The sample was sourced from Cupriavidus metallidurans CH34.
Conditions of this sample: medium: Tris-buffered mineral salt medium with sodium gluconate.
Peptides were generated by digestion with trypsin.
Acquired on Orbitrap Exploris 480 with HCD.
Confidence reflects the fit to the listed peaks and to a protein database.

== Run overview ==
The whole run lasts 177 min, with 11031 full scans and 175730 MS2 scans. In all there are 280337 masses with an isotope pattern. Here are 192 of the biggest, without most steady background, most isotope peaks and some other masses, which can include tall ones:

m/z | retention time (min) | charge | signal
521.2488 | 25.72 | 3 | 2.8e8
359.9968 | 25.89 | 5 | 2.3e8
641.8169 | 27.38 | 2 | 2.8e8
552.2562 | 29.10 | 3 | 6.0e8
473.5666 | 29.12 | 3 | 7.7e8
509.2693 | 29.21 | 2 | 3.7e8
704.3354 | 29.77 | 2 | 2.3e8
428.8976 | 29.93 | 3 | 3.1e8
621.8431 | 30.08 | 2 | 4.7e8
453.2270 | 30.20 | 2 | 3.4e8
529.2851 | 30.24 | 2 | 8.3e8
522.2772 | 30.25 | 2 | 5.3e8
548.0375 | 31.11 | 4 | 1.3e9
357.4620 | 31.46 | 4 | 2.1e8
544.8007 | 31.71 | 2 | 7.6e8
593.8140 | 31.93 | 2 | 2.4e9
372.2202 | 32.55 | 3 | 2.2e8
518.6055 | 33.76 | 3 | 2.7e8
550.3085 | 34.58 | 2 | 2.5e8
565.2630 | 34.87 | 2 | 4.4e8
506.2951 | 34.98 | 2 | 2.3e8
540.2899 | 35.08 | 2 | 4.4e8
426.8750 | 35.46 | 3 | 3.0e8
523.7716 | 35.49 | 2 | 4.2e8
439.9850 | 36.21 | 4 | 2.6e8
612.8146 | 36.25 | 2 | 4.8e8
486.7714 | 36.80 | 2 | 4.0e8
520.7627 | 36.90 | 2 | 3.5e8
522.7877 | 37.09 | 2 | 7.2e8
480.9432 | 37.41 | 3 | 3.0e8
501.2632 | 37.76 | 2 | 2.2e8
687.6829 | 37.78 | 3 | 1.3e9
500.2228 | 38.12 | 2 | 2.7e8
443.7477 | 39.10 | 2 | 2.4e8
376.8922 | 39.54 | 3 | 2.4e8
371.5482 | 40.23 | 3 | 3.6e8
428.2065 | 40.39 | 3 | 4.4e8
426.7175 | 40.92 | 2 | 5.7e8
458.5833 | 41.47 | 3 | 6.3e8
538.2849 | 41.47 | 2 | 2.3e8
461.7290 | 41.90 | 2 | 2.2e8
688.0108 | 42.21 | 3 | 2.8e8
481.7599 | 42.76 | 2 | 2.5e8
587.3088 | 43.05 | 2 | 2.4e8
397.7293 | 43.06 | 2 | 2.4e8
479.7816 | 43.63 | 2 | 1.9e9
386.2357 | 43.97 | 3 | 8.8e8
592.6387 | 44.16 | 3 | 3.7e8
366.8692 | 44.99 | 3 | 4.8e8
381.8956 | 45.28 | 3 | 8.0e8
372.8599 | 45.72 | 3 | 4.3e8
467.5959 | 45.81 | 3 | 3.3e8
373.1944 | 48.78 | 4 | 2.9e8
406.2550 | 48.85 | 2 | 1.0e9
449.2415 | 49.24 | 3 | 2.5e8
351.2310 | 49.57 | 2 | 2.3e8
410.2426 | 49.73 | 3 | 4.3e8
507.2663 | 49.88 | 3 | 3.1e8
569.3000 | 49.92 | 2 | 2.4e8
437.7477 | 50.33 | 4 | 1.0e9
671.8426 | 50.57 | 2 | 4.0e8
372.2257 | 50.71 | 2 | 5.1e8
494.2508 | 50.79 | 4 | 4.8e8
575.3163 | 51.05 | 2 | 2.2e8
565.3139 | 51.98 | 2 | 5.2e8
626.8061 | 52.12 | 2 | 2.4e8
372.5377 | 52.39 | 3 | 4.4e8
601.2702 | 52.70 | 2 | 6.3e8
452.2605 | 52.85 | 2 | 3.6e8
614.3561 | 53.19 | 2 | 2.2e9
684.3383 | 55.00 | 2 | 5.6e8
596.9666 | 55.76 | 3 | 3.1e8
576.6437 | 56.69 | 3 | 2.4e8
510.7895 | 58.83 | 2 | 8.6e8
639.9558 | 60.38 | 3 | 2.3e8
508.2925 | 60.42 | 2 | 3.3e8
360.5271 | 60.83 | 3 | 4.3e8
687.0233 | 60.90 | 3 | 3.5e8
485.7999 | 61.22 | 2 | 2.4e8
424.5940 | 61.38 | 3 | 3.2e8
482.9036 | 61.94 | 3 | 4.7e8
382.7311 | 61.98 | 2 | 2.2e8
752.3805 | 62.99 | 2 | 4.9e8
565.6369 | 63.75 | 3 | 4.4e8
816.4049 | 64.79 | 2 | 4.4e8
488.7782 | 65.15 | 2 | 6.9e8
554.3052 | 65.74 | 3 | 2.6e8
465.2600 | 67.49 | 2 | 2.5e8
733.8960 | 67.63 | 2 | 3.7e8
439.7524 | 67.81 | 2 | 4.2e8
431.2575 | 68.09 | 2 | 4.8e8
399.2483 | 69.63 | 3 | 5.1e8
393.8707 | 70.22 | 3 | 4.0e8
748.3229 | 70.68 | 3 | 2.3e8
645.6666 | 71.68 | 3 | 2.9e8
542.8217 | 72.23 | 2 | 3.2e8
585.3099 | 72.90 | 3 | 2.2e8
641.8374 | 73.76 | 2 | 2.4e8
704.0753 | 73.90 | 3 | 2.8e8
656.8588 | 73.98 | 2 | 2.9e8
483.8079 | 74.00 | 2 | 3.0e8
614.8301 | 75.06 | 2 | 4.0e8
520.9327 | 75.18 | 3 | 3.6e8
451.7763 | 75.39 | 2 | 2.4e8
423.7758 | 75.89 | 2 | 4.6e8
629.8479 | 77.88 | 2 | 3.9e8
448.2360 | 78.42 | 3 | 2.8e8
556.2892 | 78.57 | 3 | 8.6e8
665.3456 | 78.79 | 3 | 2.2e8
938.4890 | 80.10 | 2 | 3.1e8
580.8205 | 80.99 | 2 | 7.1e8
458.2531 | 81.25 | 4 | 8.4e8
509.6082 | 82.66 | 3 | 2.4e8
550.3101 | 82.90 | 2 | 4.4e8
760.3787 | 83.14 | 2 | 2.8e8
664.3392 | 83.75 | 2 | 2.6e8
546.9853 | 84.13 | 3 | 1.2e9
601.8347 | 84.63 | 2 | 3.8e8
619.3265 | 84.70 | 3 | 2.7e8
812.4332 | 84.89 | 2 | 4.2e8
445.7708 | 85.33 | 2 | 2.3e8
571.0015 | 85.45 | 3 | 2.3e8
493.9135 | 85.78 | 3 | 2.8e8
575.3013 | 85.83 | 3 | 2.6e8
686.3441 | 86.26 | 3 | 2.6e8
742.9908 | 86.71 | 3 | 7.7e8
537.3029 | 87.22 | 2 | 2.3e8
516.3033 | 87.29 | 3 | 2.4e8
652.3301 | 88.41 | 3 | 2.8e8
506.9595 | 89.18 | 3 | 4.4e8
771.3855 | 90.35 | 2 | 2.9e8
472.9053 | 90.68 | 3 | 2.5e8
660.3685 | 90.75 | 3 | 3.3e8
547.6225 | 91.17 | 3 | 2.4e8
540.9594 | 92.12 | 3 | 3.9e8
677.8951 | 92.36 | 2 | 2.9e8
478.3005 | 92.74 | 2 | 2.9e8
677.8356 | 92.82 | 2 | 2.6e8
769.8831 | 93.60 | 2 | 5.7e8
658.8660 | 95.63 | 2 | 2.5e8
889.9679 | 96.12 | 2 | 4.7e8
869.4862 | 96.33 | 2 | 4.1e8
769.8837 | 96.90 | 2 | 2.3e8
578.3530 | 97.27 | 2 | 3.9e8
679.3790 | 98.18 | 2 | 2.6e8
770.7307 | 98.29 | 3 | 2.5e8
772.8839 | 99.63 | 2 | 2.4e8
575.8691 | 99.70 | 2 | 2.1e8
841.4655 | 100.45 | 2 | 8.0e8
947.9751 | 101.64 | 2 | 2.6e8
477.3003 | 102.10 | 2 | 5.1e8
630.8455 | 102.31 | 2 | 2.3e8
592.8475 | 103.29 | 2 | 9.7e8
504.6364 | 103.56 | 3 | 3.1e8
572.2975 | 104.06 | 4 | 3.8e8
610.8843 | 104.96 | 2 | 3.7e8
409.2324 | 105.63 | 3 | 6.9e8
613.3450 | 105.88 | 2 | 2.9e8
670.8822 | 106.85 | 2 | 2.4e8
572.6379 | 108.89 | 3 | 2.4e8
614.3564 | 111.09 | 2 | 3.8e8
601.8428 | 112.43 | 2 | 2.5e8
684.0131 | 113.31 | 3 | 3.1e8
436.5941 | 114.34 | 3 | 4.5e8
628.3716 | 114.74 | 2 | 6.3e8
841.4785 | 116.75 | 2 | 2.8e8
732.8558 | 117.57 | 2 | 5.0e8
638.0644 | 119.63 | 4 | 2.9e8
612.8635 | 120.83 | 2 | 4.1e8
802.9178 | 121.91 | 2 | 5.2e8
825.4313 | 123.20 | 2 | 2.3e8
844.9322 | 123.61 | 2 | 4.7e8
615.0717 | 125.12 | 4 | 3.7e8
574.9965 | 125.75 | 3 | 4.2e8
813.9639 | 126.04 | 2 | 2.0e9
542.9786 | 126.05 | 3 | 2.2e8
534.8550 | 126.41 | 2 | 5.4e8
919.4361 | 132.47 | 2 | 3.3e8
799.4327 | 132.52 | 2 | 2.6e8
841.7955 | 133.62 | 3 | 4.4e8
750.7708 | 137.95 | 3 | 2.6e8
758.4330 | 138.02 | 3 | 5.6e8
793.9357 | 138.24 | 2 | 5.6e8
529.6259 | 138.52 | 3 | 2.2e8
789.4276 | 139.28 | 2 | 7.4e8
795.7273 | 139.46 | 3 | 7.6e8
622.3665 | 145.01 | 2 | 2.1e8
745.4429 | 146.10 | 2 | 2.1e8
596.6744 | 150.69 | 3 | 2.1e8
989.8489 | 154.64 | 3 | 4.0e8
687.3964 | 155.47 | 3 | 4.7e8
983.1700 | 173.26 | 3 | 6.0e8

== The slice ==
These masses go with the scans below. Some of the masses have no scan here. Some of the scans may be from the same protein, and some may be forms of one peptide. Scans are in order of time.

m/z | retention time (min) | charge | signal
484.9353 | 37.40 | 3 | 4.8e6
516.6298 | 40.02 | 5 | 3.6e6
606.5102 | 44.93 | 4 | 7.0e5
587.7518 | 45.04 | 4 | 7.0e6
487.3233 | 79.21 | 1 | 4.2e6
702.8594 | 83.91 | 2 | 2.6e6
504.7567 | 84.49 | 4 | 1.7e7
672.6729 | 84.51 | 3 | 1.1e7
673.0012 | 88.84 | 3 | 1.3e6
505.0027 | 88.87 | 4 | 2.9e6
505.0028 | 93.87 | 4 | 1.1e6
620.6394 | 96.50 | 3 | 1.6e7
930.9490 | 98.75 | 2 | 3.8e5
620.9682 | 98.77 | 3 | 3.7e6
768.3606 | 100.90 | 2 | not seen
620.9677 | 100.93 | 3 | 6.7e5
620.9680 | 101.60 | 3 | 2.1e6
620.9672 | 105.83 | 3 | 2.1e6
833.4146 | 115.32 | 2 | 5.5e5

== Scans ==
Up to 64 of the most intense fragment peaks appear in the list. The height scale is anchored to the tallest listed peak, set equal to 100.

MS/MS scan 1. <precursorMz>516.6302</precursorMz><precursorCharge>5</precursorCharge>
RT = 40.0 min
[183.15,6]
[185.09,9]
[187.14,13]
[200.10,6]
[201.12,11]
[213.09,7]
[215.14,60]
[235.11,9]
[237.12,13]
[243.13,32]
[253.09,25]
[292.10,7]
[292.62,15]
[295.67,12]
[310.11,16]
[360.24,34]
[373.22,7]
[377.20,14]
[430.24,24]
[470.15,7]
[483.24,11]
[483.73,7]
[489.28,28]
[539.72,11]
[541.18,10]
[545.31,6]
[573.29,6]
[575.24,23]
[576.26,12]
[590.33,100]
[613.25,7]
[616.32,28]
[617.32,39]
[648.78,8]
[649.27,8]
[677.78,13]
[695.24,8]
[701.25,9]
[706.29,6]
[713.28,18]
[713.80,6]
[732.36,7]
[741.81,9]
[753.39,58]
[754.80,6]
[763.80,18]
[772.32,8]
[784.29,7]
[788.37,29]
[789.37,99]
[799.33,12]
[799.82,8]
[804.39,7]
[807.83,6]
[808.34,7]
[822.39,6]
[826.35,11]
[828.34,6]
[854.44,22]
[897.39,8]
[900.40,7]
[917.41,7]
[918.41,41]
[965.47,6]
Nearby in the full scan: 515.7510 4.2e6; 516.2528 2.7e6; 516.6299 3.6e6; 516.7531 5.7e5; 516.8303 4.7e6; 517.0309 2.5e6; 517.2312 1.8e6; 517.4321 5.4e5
Ranking: {"AGDHC[+57.0215]ATAIHDFEGDQTYTEK[+57.0215]R": 0.75}
Protein: Intracellular protease/amidase/DJ-1/PfpI family (Rmet_0310, Q1LRN0), if the peptide is right
Assignments: y2 = 360.24, y3 = 489.28, y4 = 590.33, y4^2 = 295.67, y5 = 753.39, y5^2 = 377.20, y6 = 854.44, b5 = 541.18, b8 = 784.29, b9 = 897.39, b11^2 = 575.24, b12^2 = 648.78, b14^2 = 741.81, b15^2 = 799.33, y4-NH3 = 573.29, y7-NH3 = 965.47, y7-NH3^2 = 483.24, int GDH = 310.11, b12^2 isotope = 649.27

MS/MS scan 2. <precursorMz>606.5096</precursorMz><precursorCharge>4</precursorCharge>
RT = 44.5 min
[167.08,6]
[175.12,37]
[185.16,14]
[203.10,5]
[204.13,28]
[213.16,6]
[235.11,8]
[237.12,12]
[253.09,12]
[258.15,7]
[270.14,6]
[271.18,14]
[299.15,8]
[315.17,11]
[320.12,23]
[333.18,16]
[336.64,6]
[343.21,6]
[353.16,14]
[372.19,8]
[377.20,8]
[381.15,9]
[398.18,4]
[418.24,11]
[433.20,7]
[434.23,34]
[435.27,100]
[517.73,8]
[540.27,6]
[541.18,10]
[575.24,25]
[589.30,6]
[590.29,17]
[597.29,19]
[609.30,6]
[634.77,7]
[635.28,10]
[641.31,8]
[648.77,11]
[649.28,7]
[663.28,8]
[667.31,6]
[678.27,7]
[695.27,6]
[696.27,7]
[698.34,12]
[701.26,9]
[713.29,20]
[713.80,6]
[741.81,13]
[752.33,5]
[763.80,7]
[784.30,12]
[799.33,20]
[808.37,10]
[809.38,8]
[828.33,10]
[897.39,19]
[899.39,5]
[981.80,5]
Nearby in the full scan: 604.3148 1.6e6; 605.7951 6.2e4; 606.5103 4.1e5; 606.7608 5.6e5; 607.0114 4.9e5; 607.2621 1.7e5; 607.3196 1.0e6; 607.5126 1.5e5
Ranking: {"AGDHC[+57.0215]ATAIHDFEGDQTYTEK[+57.0215]": 0.70, "AGDHC[+57.0215]ATAIHDFEGDQTYTE[+57.0215]K": 0.05}
Too few site-determining ions to place the modification firmly.
Protein: Intracellular protease/amidase/DJ-1/PfpI family (Rmet_0310, Q1LRN0), if the peptide is right
Assignments under the best match: y1 = 204.13, y2 = 333.18, y3 = 434.23, y4 = 597.29, y4^2 = 299.15, y5 = 698.34, b4 = 381.15, b5 = 541.18, b8 = 784.30, b9 = 897.39, b10^2 = 517.73, b11^2 = 575.24, b12^2 = 648.77, b13^2 = 713.29, b14^2 = 741.81, b15^2 = 799.33, y2-H2O = 315.17, y6-H2O = 808.37, b7-H2O = 695.27, a4 = 353.16

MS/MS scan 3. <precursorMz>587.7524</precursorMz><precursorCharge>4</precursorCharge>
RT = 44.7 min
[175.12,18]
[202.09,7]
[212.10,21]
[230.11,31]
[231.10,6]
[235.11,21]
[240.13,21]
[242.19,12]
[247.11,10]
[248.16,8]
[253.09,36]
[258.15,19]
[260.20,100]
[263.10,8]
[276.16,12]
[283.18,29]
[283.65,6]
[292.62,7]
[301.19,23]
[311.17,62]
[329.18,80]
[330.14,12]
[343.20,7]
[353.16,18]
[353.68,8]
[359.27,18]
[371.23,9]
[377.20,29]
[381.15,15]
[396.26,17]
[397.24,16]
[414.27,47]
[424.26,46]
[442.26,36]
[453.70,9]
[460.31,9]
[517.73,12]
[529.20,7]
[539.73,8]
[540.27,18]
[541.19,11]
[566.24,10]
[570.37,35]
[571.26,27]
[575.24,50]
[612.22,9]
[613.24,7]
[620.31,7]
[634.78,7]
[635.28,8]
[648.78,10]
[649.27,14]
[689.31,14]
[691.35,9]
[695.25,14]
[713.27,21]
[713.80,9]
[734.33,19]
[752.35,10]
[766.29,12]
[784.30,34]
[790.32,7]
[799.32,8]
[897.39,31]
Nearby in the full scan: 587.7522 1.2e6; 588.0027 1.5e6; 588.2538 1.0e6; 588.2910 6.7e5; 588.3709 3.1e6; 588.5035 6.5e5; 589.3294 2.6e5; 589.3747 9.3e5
Ranking: {"AGDHC[+57.0215]ATAIHDFEGDQT[-18.0106]YTEK": 0.60, "AGDHC[+57.0215]ATAIHDFEGD[-18.0106]QTYTEK": 0.15, "AGDHC[+57.0215]ATAIHDFE[-18.0106]GDQTYTEK": 0.10}
Too few site-determining ions to place the modification firmly.
Protein: Intracellular protease/amidase/DJ-1/PfpI family (Rmet_0310, Q1LRN0)
Assignments under the best match: y2 = 276.16, y3 = 377.20, y4 = 540.27, b4 = 381.15, b5 = 541.19, b6 = 612.22, b7 = 713.27, b8 = 784.30, b9 = 897.39, b10^2 = 517.73, b11^2 = 575.24, b12^2 = 648.78, b15^2 = 799.32, y2-H2O = 258.15, y6-NH3 = 734.33, y8-NH3^2 = 453.70, y11-NH3^2 = 649.27, b7-H2O = 695.25, b8-H2O = 766.29, b11-H2O^2 = 566.24, b15-H2O^2 = 790.32, a4 = 353.16, int HDFE = 529.20

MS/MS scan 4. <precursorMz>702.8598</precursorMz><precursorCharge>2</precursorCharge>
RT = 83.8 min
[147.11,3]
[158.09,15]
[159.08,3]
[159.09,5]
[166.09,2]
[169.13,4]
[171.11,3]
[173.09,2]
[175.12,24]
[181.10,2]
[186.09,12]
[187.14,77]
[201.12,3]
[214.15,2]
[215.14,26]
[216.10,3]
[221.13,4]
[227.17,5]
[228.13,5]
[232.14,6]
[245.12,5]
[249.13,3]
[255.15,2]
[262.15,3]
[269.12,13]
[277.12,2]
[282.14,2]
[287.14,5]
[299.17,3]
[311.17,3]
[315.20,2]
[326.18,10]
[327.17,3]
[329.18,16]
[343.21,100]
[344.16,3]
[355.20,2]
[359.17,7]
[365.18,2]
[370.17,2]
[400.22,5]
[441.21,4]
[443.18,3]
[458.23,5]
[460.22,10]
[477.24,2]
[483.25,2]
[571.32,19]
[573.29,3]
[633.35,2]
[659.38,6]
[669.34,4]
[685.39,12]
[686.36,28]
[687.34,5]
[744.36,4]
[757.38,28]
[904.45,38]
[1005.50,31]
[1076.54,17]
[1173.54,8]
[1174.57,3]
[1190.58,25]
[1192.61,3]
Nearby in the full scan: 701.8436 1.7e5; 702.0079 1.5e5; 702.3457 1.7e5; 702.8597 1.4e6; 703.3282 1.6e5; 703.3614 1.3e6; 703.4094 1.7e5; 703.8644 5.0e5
Ranking: {"TLNATFADIDPAR": 0.99}
Protein: Intracellular protease/amidase/DJ-1/PfpI family (Rmet_0310, Q1LRN0)
Assignments: y1 = 175.12, y3 = 343.21, y4 = 458.23, y5 = 571.32, y7 = 757.38, y8 = 904.45, y9 = 1005.50, y10 = 1076.54, y11 = 1190.58, b2 = 215.14, b3 = 329.18, b4 = 400.22, y1-NH3 = 158.09, y3-NH3 = 326.18, y4-NH3 = 441.21, y11-NH3 = 1173.54, b3-H2O = 311.17, b5-H2O = 483.25, a2 = 187.14, int AT = 173.09, int NA = 186.09, int TF-CO = 221.13, int LN = 228.13, int TF = 249.13, int NAT-H2O = 269.12, int NAT = 287.14

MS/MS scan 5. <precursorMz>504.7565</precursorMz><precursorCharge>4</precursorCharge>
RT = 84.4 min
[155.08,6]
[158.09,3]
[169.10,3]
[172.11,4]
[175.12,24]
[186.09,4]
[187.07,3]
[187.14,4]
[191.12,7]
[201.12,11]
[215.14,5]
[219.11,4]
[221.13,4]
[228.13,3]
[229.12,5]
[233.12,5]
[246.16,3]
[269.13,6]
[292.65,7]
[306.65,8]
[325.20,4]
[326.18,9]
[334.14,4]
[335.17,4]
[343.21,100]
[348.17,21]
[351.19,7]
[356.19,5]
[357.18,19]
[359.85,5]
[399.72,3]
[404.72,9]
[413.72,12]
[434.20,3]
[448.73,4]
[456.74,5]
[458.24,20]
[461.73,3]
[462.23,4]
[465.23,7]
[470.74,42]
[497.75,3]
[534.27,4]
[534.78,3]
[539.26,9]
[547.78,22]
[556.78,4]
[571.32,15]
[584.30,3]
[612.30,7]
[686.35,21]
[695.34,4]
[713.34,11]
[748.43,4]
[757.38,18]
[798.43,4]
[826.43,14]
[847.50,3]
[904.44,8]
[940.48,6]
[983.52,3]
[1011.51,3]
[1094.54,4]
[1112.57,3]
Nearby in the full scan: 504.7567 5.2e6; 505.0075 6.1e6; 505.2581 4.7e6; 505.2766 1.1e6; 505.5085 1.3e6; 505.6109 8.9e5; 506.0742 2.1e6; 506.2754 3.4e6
Against scan 4, this peptide measures about 611.29 Da heavier. Shared peaks include that scan's y1, y3, y4, y5 and y7. Moved by the same mass: scan 4's b2 to 826.43 (b7 here), b3 to 940.48 (b8 here), b4 to 1011.51 (b9 here).
Ranking: {"RGHNFTLNATFADIDPAR": 0.99}
Protein: Intracellular protease/amidase/DJ-1/PfpI family (Rmet_0310, Q1LRN0)
Assignments: y1 = 175.12, y2 = 246.16, y3 = 343.21, y3^2 = 172.11, y4 = 458.24, y5 = 571.32, y6 = 686.35, y7 = 757.38, b3 = 351.19, b4 = 465.23, b4^2 = 233.12, b5 = 612.30, b5^2 = 306.65, b6 = 713.34, b6^2 = 357.18, b7 = 826.43, b7^2 = 413.72, b8 = 940.48, b8^2 = 470.74, b9 = 1011.51, b10^2 = 556.78, y1-NH3 = 158.09, y3-H2O = 325.20, y3-NH3 = 326.18, y6-NH3^2 = 335.17, b6-H2O = 695.34, b6-H2O^2 = 348.17, b7-H2O^2 = 404.72, b8-H2O^2 = 461.73, b8-NH3^2 = 462.23, b9-NH3^2 = 497.75, b10-H2O = 1094.54, b10-H2O^2 = 547.78, a9 = 983.52, int PA = 169.10, int NA = 186.09, int AD = 187.07, int TL-CO = 187.14, int FA-CO = 191.12, int DI-CO = 201.12, int TL = 215.14, int FA = 219.11, int LN = 228.13, int DI = 229.12, int FAD = 334.14, int NATF = 434.20

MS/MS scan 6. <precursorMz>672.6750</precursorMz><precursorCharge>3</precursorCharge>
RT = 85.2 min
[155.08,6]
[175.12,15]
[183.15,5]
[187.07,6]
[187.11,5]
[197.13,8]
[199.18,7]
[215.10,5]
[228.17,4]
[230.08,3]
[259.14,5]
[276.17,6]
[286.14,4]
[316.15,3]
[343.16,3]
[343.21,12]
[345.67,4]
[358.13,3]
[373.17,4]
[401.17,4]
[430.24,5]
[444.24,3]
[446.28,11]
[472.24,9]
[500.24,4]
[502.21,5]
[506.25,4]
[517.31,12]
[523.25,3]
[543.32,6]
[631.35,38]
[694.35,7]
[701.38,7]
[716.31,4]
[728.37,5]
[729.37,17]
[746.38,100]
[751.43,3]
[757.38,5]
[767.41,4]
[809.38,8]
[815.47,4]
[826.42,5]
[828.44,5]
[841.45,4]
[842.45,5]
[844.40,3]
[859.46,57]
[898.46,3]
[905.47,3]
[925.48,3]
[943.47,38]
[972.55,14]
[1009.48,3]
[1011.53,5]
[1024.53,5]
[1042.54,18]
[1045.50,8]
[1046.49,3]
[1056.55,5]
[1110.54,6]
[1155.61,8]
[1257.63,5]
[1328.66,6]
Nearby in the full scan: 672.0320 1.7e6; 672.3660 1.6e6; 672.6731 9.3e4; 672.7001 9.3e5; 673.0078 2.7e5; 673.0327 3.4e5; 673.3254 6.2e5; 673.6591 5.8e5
Same neutral mass as scan 5, at another charge. The peaks in common include that scan's b7, b9, y1, y3 and y7.
Ranking: {"RGHNFTLNATFADIDPAR": 0.90}
Protein: Intracellular protease/amidase/DJ-1/PfpI family (Rmet_0310, Q1LRN0)
Assignments: y1 = 175.12, y3 = 343.21, y7 = 757.38, b7 = 826.42, b9 = 1011.53, b9^2 = 506.25, y13-NH3^2 = 694.35

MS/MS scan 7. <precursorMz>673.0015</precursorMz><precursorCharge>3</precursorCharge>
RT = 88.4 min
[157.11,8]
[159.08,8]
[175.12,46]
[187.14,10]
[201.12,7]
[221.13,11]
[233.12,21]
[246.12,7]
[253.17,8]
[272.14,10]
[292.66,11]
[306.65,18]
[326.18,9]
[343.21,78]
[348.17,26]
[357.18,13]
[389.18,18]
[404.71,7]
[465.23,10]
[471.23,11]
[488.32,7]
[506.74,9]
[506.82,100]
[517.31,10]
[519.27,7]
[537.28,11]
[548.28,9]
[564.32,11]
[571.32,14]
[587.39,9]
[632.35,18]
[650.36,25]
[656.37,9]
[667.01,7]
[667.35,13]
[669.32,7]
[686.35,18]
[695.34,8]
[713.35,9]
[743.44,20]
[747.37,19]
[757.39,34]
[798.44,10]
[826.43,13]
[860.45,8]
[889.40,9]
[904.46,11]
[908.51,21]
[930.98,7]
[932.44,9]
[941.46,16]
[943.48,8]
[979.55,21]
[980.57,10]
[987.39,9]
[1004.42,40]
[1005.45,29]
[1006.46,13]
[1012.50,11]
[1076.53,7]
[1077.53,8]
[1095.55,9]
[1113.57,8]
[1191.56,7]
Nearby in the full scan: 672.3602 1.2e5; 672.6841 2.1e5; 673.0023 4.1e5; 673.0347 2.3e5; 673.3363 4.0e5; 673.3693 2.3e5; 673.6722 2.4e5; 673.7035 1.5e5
Against scan 6, this peptide measures about 0.98 Da heavier. The peaks in common include that scan's b7, y1, y3 and y7. Moved by the same mass: that scan's b9 to 1012.50.
Ranking: {"RGHNFTLN[+0.9840]ATFADIDPAR": 0.99}
Protein: Intracellular protease/amidase/DJ-1/PfpI family (Rmet_0310, Q1LRN0)
Assignments: y1 = 175.12, y3 = 343.21, y5 = 571.32, y6 = 686.35, y7 = 757.39, y8 = 904.46, y10 = 1076.53, y11 = 1191.56, b4 = 465.23, b4^2 = 233.12, b5^2 = 306.65, b6 = 713.35, b6^2 = 357.18, b7 = 826.43, b8 = 941.46, b8^2 = 471.23, b9 = 1012.50, y1-H2O = 157.11, y3-NH3 = 326.18, y6-NH3 = 669.32, b6-H2O = 695.34, b6-H2O^2 = 348.17, b7-H2O^2 = 404.71, b10-H2O = 1095.55, b10-H2O^2 = 548.28, a7 = 798.44, prec-H2O^3 = 667.01, prec-H2O^3 isotope = 667.35, y10 isotope = 1077.53

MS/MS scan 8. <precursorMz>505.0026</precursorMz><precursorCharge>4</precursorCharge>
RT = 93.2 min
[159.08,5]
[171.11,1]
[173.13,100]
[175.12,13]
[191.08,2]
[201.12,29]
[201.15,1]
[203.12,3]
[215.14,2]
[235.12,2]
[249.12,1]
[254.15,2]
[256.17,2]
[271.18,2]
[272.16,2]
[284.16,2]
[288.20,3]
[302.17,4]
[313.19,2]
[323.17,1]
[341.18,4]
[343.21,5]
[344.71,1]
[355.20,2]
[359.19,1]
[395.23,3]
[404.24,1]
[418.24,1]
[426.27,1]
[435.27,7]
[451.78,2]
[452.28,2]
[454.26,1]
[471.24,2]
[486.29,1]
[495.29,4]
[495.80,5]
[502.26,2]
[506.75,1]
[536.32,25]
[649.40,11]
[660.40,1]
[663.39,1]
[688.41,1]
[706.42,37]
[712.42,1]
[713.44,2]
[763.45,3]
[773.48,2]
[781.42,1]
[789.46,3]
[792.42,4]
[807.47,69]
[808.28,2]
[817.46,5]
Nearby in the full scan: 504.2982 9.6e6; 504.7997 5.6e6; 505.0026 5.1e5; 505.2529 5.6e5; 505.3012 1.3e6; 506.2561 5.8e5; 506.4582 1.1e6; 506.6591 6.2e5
Ranking: no peptide assigned

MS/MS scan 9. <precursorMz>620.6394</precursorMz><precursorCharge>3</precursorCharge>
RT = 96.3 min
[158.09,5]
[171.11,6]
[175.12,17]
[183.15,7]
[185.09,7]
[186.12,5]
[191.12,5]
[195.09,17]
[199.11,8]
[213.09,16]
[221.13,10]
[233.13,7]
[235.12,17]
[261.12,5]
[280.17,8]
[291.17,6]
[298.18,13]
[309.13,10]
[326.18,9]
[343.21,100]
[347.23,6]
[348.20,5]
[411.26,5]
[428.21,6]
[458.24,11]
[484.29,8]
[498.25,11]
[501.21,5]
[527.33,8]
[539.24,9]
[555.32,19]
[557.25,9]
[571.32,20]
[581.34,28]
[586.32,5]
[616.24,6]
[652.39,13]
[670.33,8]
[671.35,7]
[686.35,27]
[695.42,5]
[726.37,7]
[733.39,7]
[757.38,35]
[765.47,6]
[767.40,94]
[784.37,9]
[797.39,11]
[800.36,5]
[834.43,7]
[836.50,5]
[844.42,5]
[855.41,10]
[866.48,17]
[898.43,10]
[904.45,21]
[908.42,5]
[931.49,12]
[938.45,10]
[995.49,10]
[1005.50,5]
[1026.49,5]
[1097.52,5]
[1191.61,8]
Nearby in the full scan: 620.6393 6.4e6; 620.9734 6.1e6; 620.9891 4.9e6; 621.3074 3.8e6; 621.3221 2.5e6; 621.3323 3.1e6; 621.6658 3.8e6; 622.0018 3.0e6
Compared with scan 5, the neutral mass is about 156.10 Da lighter. The peaks in common include scan 5's y1, y3, y4, y5, y6 and y7. Shifted by that mass: that scan's b3 to 195.09 (b2 here), b4 to 309.13 (b3 here), b6 to 557.25 (b5 here), b7 to 670.33 (b6 here), b8 to 784.37 (b7 here).
Ranking: {"GHNFTLNATFADIDPAR": 0.99}
Protein: Intracellular protease/amidase/DJ-1/PfpI family (Rmet_0310, Q1LRN0)
Assignments: y1 = 175.12, y3 = 343.21, y4 = 458.24, y5 = 571.32, y6 = 686.35, y7 = 757.38, y8 = 904.45, y9 = 1005.50, b2 = 195.09, b3 = 309.13, b5 = 557.25, b6 = 670.33, b7 = 784.37, b8 = 855.41, b8^2 = 428.21, y1-NH3 = 158.09, y3-NH3 = 326.18, b5-H2O = 539.24, b9-H2O = 938.45, int DP-CO = 185.09, int DP = 213.09
Likely interfering peptide: RVEGLPDVPTFGEM[+15.9949]GLK (3+), giving b5 = 555.32, b7 = 767.40, y7 = 797.39, b8 = 866.48, y8 = 898.43, y9 = 995.49

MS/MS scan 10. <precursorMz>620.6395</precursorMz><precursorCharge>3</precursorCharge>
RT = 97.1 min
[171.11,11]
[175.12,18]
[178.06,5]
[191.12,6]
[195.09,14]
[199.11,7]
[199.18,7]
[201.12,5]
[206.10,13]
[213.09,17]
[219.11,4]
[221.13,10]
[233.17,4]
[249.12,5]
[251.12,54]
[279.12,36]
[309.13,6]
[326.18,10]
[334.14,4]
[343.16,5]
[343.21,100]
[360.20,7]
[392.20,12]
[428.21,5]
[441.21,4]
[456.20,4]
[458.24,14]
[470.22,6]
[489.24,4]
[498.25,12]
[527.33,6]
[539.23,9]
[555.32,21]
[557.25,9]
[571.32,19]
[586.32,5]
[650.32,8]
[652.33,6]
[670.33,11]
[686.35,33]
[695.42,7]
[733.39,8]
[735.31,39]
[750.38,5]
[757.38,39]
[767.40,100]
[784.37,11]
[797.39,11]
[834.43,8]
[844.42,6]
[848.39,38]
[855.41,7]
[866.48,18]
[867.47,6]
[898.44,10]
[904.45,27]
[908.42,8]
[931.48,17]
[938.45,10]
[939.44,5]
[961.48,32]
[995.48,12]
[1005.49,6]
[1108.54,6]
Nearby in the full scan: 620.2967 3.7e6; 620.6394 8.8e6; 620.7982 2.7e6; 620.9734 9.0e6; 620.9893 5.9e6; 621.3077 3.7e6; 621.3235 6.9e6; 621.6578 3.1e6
Same precursor as scan 9. Shared peaks include that scan's y1, y3, y4, y5, y6, y7, y8 and y9.
Ranking: {"GHNFTLNATFADIDPAR": 0.99}
Protein: Intracellular protease/amidase/DJ-1/PfpI family (Rmet_0310, Q1LRN0)
Assignments: y1 = 175.12, y3 = 343.21, y4 = 458.24, y5 = 571.32, y6 = 686.35, y7 = 757.38, y8 = 904.45, y9 = 1005.49, y12^2 = 652.33, b2 = 195.09, b3 = 309.13, b4 = 456.20, b5 = 557.25, b6 = 670.33, b7 = 784.37, b8 = 855.41, b8^2 = 428.21, y3-NH3 = 326.18, y4-NH3 = 441.21, b5-H2O = 539.23, b9-H2O = 938.45, b9-NH3 = 939.44, b9-NH3^2 = 470.22, int FAD = 334.14
Likely interfering peptide: RVEGLPDVPTFGEM[+15.9949]GLK (3+), giving b5 = 555.32, y6 = 650.32, b7 = 767.40, y7 = 797.39, b8 = 866.48, y8 = 898.44, y9 = 995.48

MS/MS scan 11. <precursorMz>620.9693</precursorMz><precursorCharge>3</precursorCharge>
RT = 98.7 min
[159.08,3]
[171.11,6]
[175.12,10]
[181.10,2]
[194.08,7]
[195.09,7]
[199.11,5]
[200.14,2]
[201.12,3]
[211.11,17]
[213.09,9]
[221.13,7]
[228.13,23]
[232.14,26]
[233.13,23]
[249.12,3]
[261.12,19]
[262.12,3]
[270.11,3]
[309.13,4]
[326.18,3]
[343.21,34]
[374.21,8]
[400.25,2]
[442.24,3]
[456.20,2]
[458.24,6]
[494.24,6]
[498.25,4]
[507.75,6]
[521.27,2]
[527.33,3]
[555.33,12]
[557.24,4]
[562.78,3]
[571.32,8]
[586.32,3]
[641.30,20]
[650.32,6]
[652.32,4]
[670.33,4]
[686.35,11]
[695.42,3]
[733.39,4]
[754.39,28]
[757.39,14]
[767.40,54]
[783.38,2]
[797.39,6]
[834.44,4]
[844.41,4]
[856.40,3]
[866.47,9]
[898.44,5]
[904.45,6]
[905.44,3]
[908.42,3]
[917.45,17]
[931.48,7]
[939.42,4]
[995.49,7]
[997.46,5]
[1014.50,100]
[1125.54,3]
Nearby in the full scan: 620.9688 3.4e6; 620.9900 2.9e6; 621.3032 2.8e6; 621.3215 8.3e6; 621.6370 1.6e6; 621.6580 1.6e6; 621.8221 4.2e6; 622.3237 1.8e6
Against scan 10, this peptide measures about 0.99 Da heavier. Shared peaks include that scan's b6, y1, y3, y4, y5, y6, y7 and y8. Moved by the same mass: that scan's b8 to 856.40.
Ranking: {"GHNFTLN[+0.9840]ATFADIDPAR": 0.95}
Protein: Intracellular protease/amidase/DJ-1/PfpI family (Rmet_0310, Q1LRN0)
Assignments: y1 = 175.12, y3 = 343.21, y4 = 458.24, y5 = 571.32, y6 = 686.35, y7 = 757.39, y8 = 904.45, b2 = 195.09, b3 = 309.13, b4 = 456.20, b5 = 557.24, b6 = 670.33, b8 = 856.40, y3-NH3 = 326.18, b6-H2O = 652.32, b9-H2O = 939.42

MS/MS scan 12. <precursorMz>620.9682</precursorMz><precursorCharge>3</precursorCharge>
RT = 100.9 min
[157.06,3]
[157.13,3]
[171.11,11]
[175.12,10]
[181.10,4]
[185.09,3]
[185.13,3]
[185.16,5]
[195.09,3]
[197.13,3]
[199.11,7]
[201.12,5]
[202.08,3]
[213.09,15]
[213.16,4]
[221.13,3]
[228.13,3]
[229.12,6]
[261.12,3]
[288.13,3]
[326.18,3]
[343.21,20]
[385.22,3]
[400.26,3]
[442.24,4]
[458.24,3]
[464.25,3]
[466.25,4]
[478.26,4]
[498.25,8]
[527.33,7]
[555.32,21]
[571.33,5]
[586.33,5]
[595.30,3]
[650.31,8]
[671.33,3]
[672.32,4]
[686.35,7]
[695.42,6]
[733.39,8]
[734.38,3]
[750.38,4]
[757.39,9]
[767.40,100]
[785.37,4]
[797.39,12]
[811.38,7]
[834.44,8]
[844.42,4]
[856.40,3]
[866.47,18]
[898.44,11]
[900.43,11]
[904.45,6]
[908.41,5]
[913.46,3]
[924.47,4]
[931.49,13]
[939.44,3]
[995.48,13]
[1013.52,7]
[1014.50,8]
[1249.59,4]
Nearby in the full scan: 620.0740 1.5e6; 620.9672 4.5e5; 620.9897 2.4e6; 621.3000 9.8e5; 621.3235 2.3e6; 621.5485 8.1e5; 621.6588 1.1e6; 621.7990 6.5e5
The same precursor as scan 11, but 2 min later. A modification may sit on another residue here, which would move the fragments between the two sites. The peaks in common include that scan's b2, b8, y1, y3, y4, y6, y7 and y8.
Ranking: {"GHN[+0.9840]FTLNATFADIDPAR": 0.65, "GHNFTLN[+0.9840]ATFADIDPAR": 0.25}
Too few site-determining ions to place the modification firmly.
Protein: Intracellular protease/amidase/DJ-1/PfpI family (Rmet_0310, Q1LRN0)
Assignments under the best match: y1 = 175.12, y3 = 343.21, y4 = 458.24, y6 = 686.35, y7 = 757.39, y8 = 904.45, b2 = 195.09, b8 = 856.40, y3-NH3 = 326.18, b9-H2O = 939.44

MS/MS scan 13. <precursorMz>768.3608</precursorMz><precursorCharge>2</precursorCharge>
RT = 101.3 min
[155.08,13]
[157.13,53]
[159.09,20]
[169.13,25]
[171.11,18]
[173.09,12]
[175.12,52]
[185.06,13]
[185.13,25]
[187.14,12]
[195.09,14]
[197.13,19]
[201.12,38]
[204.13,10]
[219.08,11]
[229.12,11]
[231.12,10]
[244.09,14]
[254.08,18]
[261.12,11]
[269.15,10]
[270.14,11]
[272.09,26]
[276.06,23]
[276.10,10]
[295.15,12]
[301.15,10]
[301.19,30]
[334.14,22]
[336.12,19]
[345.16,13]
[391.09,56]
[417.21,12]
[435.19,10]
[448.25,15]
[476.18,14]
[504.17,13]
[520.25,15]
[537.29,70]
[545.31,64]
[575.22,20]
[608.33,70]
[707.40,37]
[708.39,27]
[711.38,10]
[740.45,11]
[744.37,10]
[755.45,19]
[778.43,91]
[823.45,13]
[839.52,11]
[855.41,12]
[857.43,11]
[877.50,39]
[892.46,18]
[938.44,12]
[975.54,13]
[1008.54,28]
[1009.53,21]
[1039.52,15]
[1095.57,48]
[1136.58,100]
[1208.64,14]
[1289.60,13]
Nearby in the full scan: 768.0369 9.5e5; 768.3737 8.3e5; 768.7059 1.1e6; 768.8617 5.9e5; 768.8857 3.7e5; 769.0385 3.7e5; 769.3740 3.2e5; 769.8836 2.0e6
Ranking: {"GHNFTLNATFADID": 0.35}
Protein: Intracellular protease/amidase/DJ-1/PfpI family (Rmet_0310, Q1LRN0), if the peptide is right
Assignments: b2 = 195.09, b8 = 855.41, b12 = 1289.60, y2-H2O = 229.12, b9-H2O = 938.44

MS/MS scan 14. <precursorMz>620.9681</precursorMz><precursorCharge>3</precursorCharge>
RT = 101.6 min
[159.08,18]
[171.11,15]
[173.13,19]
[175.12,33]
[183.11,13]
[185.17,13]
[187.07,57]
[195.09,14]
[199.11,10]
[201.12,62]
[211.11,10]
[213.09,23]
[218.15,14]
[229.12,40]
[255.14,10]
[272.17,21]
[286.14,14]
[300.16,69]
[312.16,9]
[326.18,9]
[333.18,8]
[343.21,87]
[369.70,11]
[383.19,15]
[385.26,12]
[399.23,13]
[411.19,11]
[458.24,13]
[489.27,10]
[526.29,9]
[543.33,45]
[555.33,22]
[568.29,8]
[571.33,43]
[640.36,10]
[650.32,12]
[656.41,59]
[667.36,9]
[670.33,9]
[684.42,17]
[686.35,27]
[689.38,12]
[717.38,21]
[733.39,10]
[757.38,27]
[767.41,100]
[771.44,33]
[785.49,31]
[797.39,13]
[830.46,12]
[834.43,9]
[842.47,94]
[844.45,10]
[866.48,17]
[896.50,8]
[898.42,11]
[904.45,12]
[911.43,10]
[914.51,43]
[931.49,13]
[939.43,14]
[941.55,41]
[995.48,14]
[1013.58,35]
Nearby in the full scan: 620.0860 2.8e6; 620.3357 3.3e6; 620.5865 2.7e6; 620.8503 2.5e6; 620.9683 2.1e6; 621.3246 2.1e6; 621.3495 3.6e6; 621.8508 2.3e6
The same precursor as scan 11, but 3 min later. The peaks in common include that scan's b2, b6, y1, y3, y4, y6, y7 and y8.
Ranking: {"GHNFTLN[+0.9840]ATFADIDPAR": 0.80, "GHN[+0.9840]FTLNATFADIDPAR": 0.15}
Too few site-determining ions to place the modification firmly.
Protein: Intracellular protease/amidase/DJ-1/PfpI family (Rmet_0310, Q1LRN0)
Assignments under the best match: y1 = 175.12, y3 = 343.21, y4 = 458.24, y6 = 686.35, y7 = 757.38, y8 = 904.45, b2 = 195.09, b6 = 670.33, y3-NH3 = 326.18, b9-H2O = 939.43

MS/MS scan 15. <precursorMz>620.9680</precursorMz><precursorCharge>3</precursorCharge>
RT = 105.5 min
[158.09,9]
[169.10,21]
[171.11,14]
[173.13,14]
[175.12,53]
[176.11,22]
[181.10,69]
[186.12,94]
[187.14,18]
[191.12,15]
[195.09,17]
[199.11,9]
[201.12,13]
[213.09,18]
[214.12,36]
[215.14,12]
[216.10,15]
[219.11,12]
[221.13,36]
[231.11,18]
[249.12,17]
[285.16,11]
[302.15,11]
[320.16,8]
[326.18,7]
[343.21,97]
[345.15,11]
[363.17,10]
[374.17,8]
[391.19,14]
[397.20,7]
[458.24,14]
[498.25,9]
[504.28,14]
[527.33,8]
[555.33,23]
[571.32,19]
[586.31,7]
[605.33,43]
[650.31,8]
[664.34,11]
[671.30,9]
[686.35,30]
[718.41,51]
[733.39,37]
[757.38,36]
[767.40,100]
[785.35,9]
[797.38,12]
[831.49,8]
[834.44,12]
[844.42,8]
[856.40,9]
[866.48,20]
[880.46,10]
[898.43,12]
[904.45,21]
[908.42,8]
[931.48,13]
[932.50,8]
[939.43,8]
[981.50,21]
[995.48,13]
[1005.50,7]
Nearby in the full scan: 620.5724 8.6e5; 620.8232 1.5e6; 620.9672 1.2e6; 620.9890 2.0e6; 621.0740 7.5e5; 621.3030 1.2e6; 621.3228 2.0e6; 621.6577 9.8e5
The same precursor as scan 11, but 7 min later. A modification may sit on another residue here, which would move the fragments between the two sites. Shared peaks include scan 11's b8, y1, y3, y4, y5, y6, y7 and y8.
Ranking: {"GHN[+0.9840]FTLNATFADIDPAR": 0.70, "GHNFTLN[+0.9840]ATFADIDPAR": 0.25}
Too few site-determining ions to place the modification firmly.
Protein: Intracellular protease/amidase/DJ-1/PfpI family (Rmet_0310, Q1LRN0)
Assignments under the best match: y1 = 175.12, y3 = 343.21, y4 = 458.24, y5 = 571.32, y6 = 686.35, y7 = 757.38, y8 = 904.45, y9 = 1005.50, b2 = 195.09, b8 = 856.40, y1-NH3 = 158.09, y3-NH3 = 326.18, b9-H2O = 939.43, int ATF = 320.16

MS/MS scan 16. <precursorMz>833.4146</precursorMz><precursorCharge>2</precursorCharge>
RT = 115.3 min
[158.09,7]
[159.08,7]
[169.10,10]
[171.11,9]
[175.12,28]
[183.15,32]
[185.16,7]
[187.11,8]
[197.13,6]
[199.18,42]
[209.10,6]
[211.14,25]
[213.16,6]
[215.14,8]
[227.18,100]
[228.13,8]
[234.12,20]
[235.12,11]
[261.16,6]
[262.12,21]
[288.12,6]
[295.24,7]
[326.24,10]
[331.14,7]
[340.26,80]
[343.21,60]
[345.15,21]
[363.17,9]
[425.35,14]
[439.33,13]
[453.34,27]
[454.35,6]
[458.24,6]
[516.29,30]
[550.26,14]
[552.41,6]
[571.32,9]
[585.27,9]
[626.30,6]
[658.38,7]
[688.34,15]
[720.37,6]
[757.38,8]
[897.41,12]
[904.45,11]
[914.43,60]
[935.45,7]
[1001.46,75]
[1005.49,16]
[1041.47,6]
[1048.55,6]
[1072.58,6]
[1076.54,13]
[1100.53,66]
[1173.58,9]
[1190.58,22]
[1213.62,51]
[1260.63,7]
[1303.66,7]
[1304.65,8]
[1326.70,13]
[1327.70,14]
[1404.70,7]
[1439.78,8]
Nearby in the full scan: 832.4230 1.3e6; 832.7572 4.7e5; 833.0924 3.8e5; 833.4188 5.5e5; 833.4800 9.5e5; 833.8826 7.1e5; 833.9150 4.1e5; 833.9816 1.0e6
Relative to scan 9, the neutral mass is about 194.08 Da lighter. The peaks in common include scan 9's y1, y3, y4, y5, y7, y8 and y9. Shifted by that mass: that scan's b5 to 363.17 (b3 here).
Ranking: {"NFTLNATFADIDPAR": 0.99}
Protein: Intracellular protease/amidase/DJ-1/PfpI family (Rmet_0310, Q1LRN0)
Assignments: y1 = 175.12, y3 = 343.21, y4 = 458.24, y5 = 571.32, y7 = 757.38, y8 = 904.45, y9 = 1005.49, y10 = 1076.54, y11 = 1190.58, y12 = 1303.66, y13 = 1404.70, b2 = 262.12, b3 = 363.17, y1-NH3 = 158.09, b3-H2O = 345.15, a2 = 234.12

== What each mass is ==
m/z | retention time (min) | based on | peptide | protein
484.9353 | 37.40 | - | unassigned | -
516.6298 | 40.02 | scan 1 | AGDHC[+57.0215]ATAIHDFEGDQTYTEK[+57.0215]R (uncertain) | Intracellular protease/amidase/DJ-1/PfpI family (Q1LRN0), if the peptide is right
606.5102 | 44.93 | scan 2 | AGDHC[+57.0215]ATAIHDFEGDQTYTEK[+57.0215] (uncertain) | Intracellular protease/amidase/DJ-1/PfpI family (Q1LRN0), if the peptide is right
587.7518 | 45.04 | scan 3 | AGDHC[+57.0215]ATAIHDFEGDQT[-18.0106]YTEK (site uncertain) | Intracellular protease/amidase/DJ-1/PfpI family (Q1LRN0)
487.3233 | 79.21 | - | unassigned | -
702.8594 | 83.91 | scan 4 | TLNATFADIDPAR | Intracellular protease/amidase/DJ-1/PfpI family (Q1LRN0)
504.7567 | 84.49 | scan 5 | RGHNFTLNATFADIDPAR | Intracellular protease/amidase/DJ-1/PfpI family (Q1LRN0)
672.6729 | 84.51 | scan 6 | RGHNFTLNATFADIDPAR | Intracellular protease/amidase/DJ-1/PfpI family (Q1LRN0)
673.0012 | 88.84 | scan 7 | RGHNFTLN[+0.9840]ATFADIDPAR | Intracellular protease/amidase/DJ-1/PfpI family (Q1LRN0)
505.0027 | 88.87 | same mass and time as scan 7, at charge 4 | RGHNFTLN[+0.9840]ATFADIDPAR | Intracellular protease/amidase/DJ-1/PfpI family (Q1LRN0)
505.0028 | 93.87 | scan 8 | unassigned | -
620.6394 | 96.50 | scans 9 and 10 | GHNFTLNATFADIDPAR | Intracellular protease/amidase/DJ-1/PfpI family (Q1LRN0)
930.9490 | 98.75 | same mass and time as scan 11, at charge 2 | GHNFTLN[+0.9840]ATFADIDPAR | Intracellular protease/amidase/DJ-1/PfpI family (Q1LRN0)
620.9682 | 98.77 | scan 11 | GHNFTLN[+0.9840]ATFADIDPAR | Intracellular protease/amidase/DJ-1/PfpI family (Q1LRN0)
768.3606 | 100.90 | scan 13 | GHNFTLNATFADID (only a guess) | Intracellular protease/amidase/DJ-1/PfpI family (Q1LRN0), if the peptide is right
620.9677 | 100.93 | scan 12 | GHN[+0.9840]FTLNATFADIDPAR (site uncertain) | Intracellular protease/amidase/DJ-1/PfpI family (Q1LRN0)
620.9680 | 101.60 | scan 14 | GHNFTLN[+0.9840]ATFADIDPAR (site uncertain) | Intracellular protease/amidase/DJ-1/PfpI family (Q1LRN0)
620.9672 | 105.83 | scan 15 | GHN[+0.9840]FTLNATFADIDPAR (site uncertain) | Intracellular protease/amidase/DJ-1/PfpI family (Q1LRN0)
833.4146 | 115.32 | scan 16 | NFTLNATFADIDPAR | Intracellular protease/amidase/DJ-1/PfpI family (Q1LRN0)

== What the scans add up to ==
- Scans 3, 4, 5, 6, 7, 9, 10, 11, 12, 14, 15 and 16: 5 peptides of Intracellular protease/amidase/DJ-1/PfpI family (Rmet_0310, Q1LRN0). These scans cover residues 58-96 of its 209 residues. Scans 1, 2 and 13 may belong here too.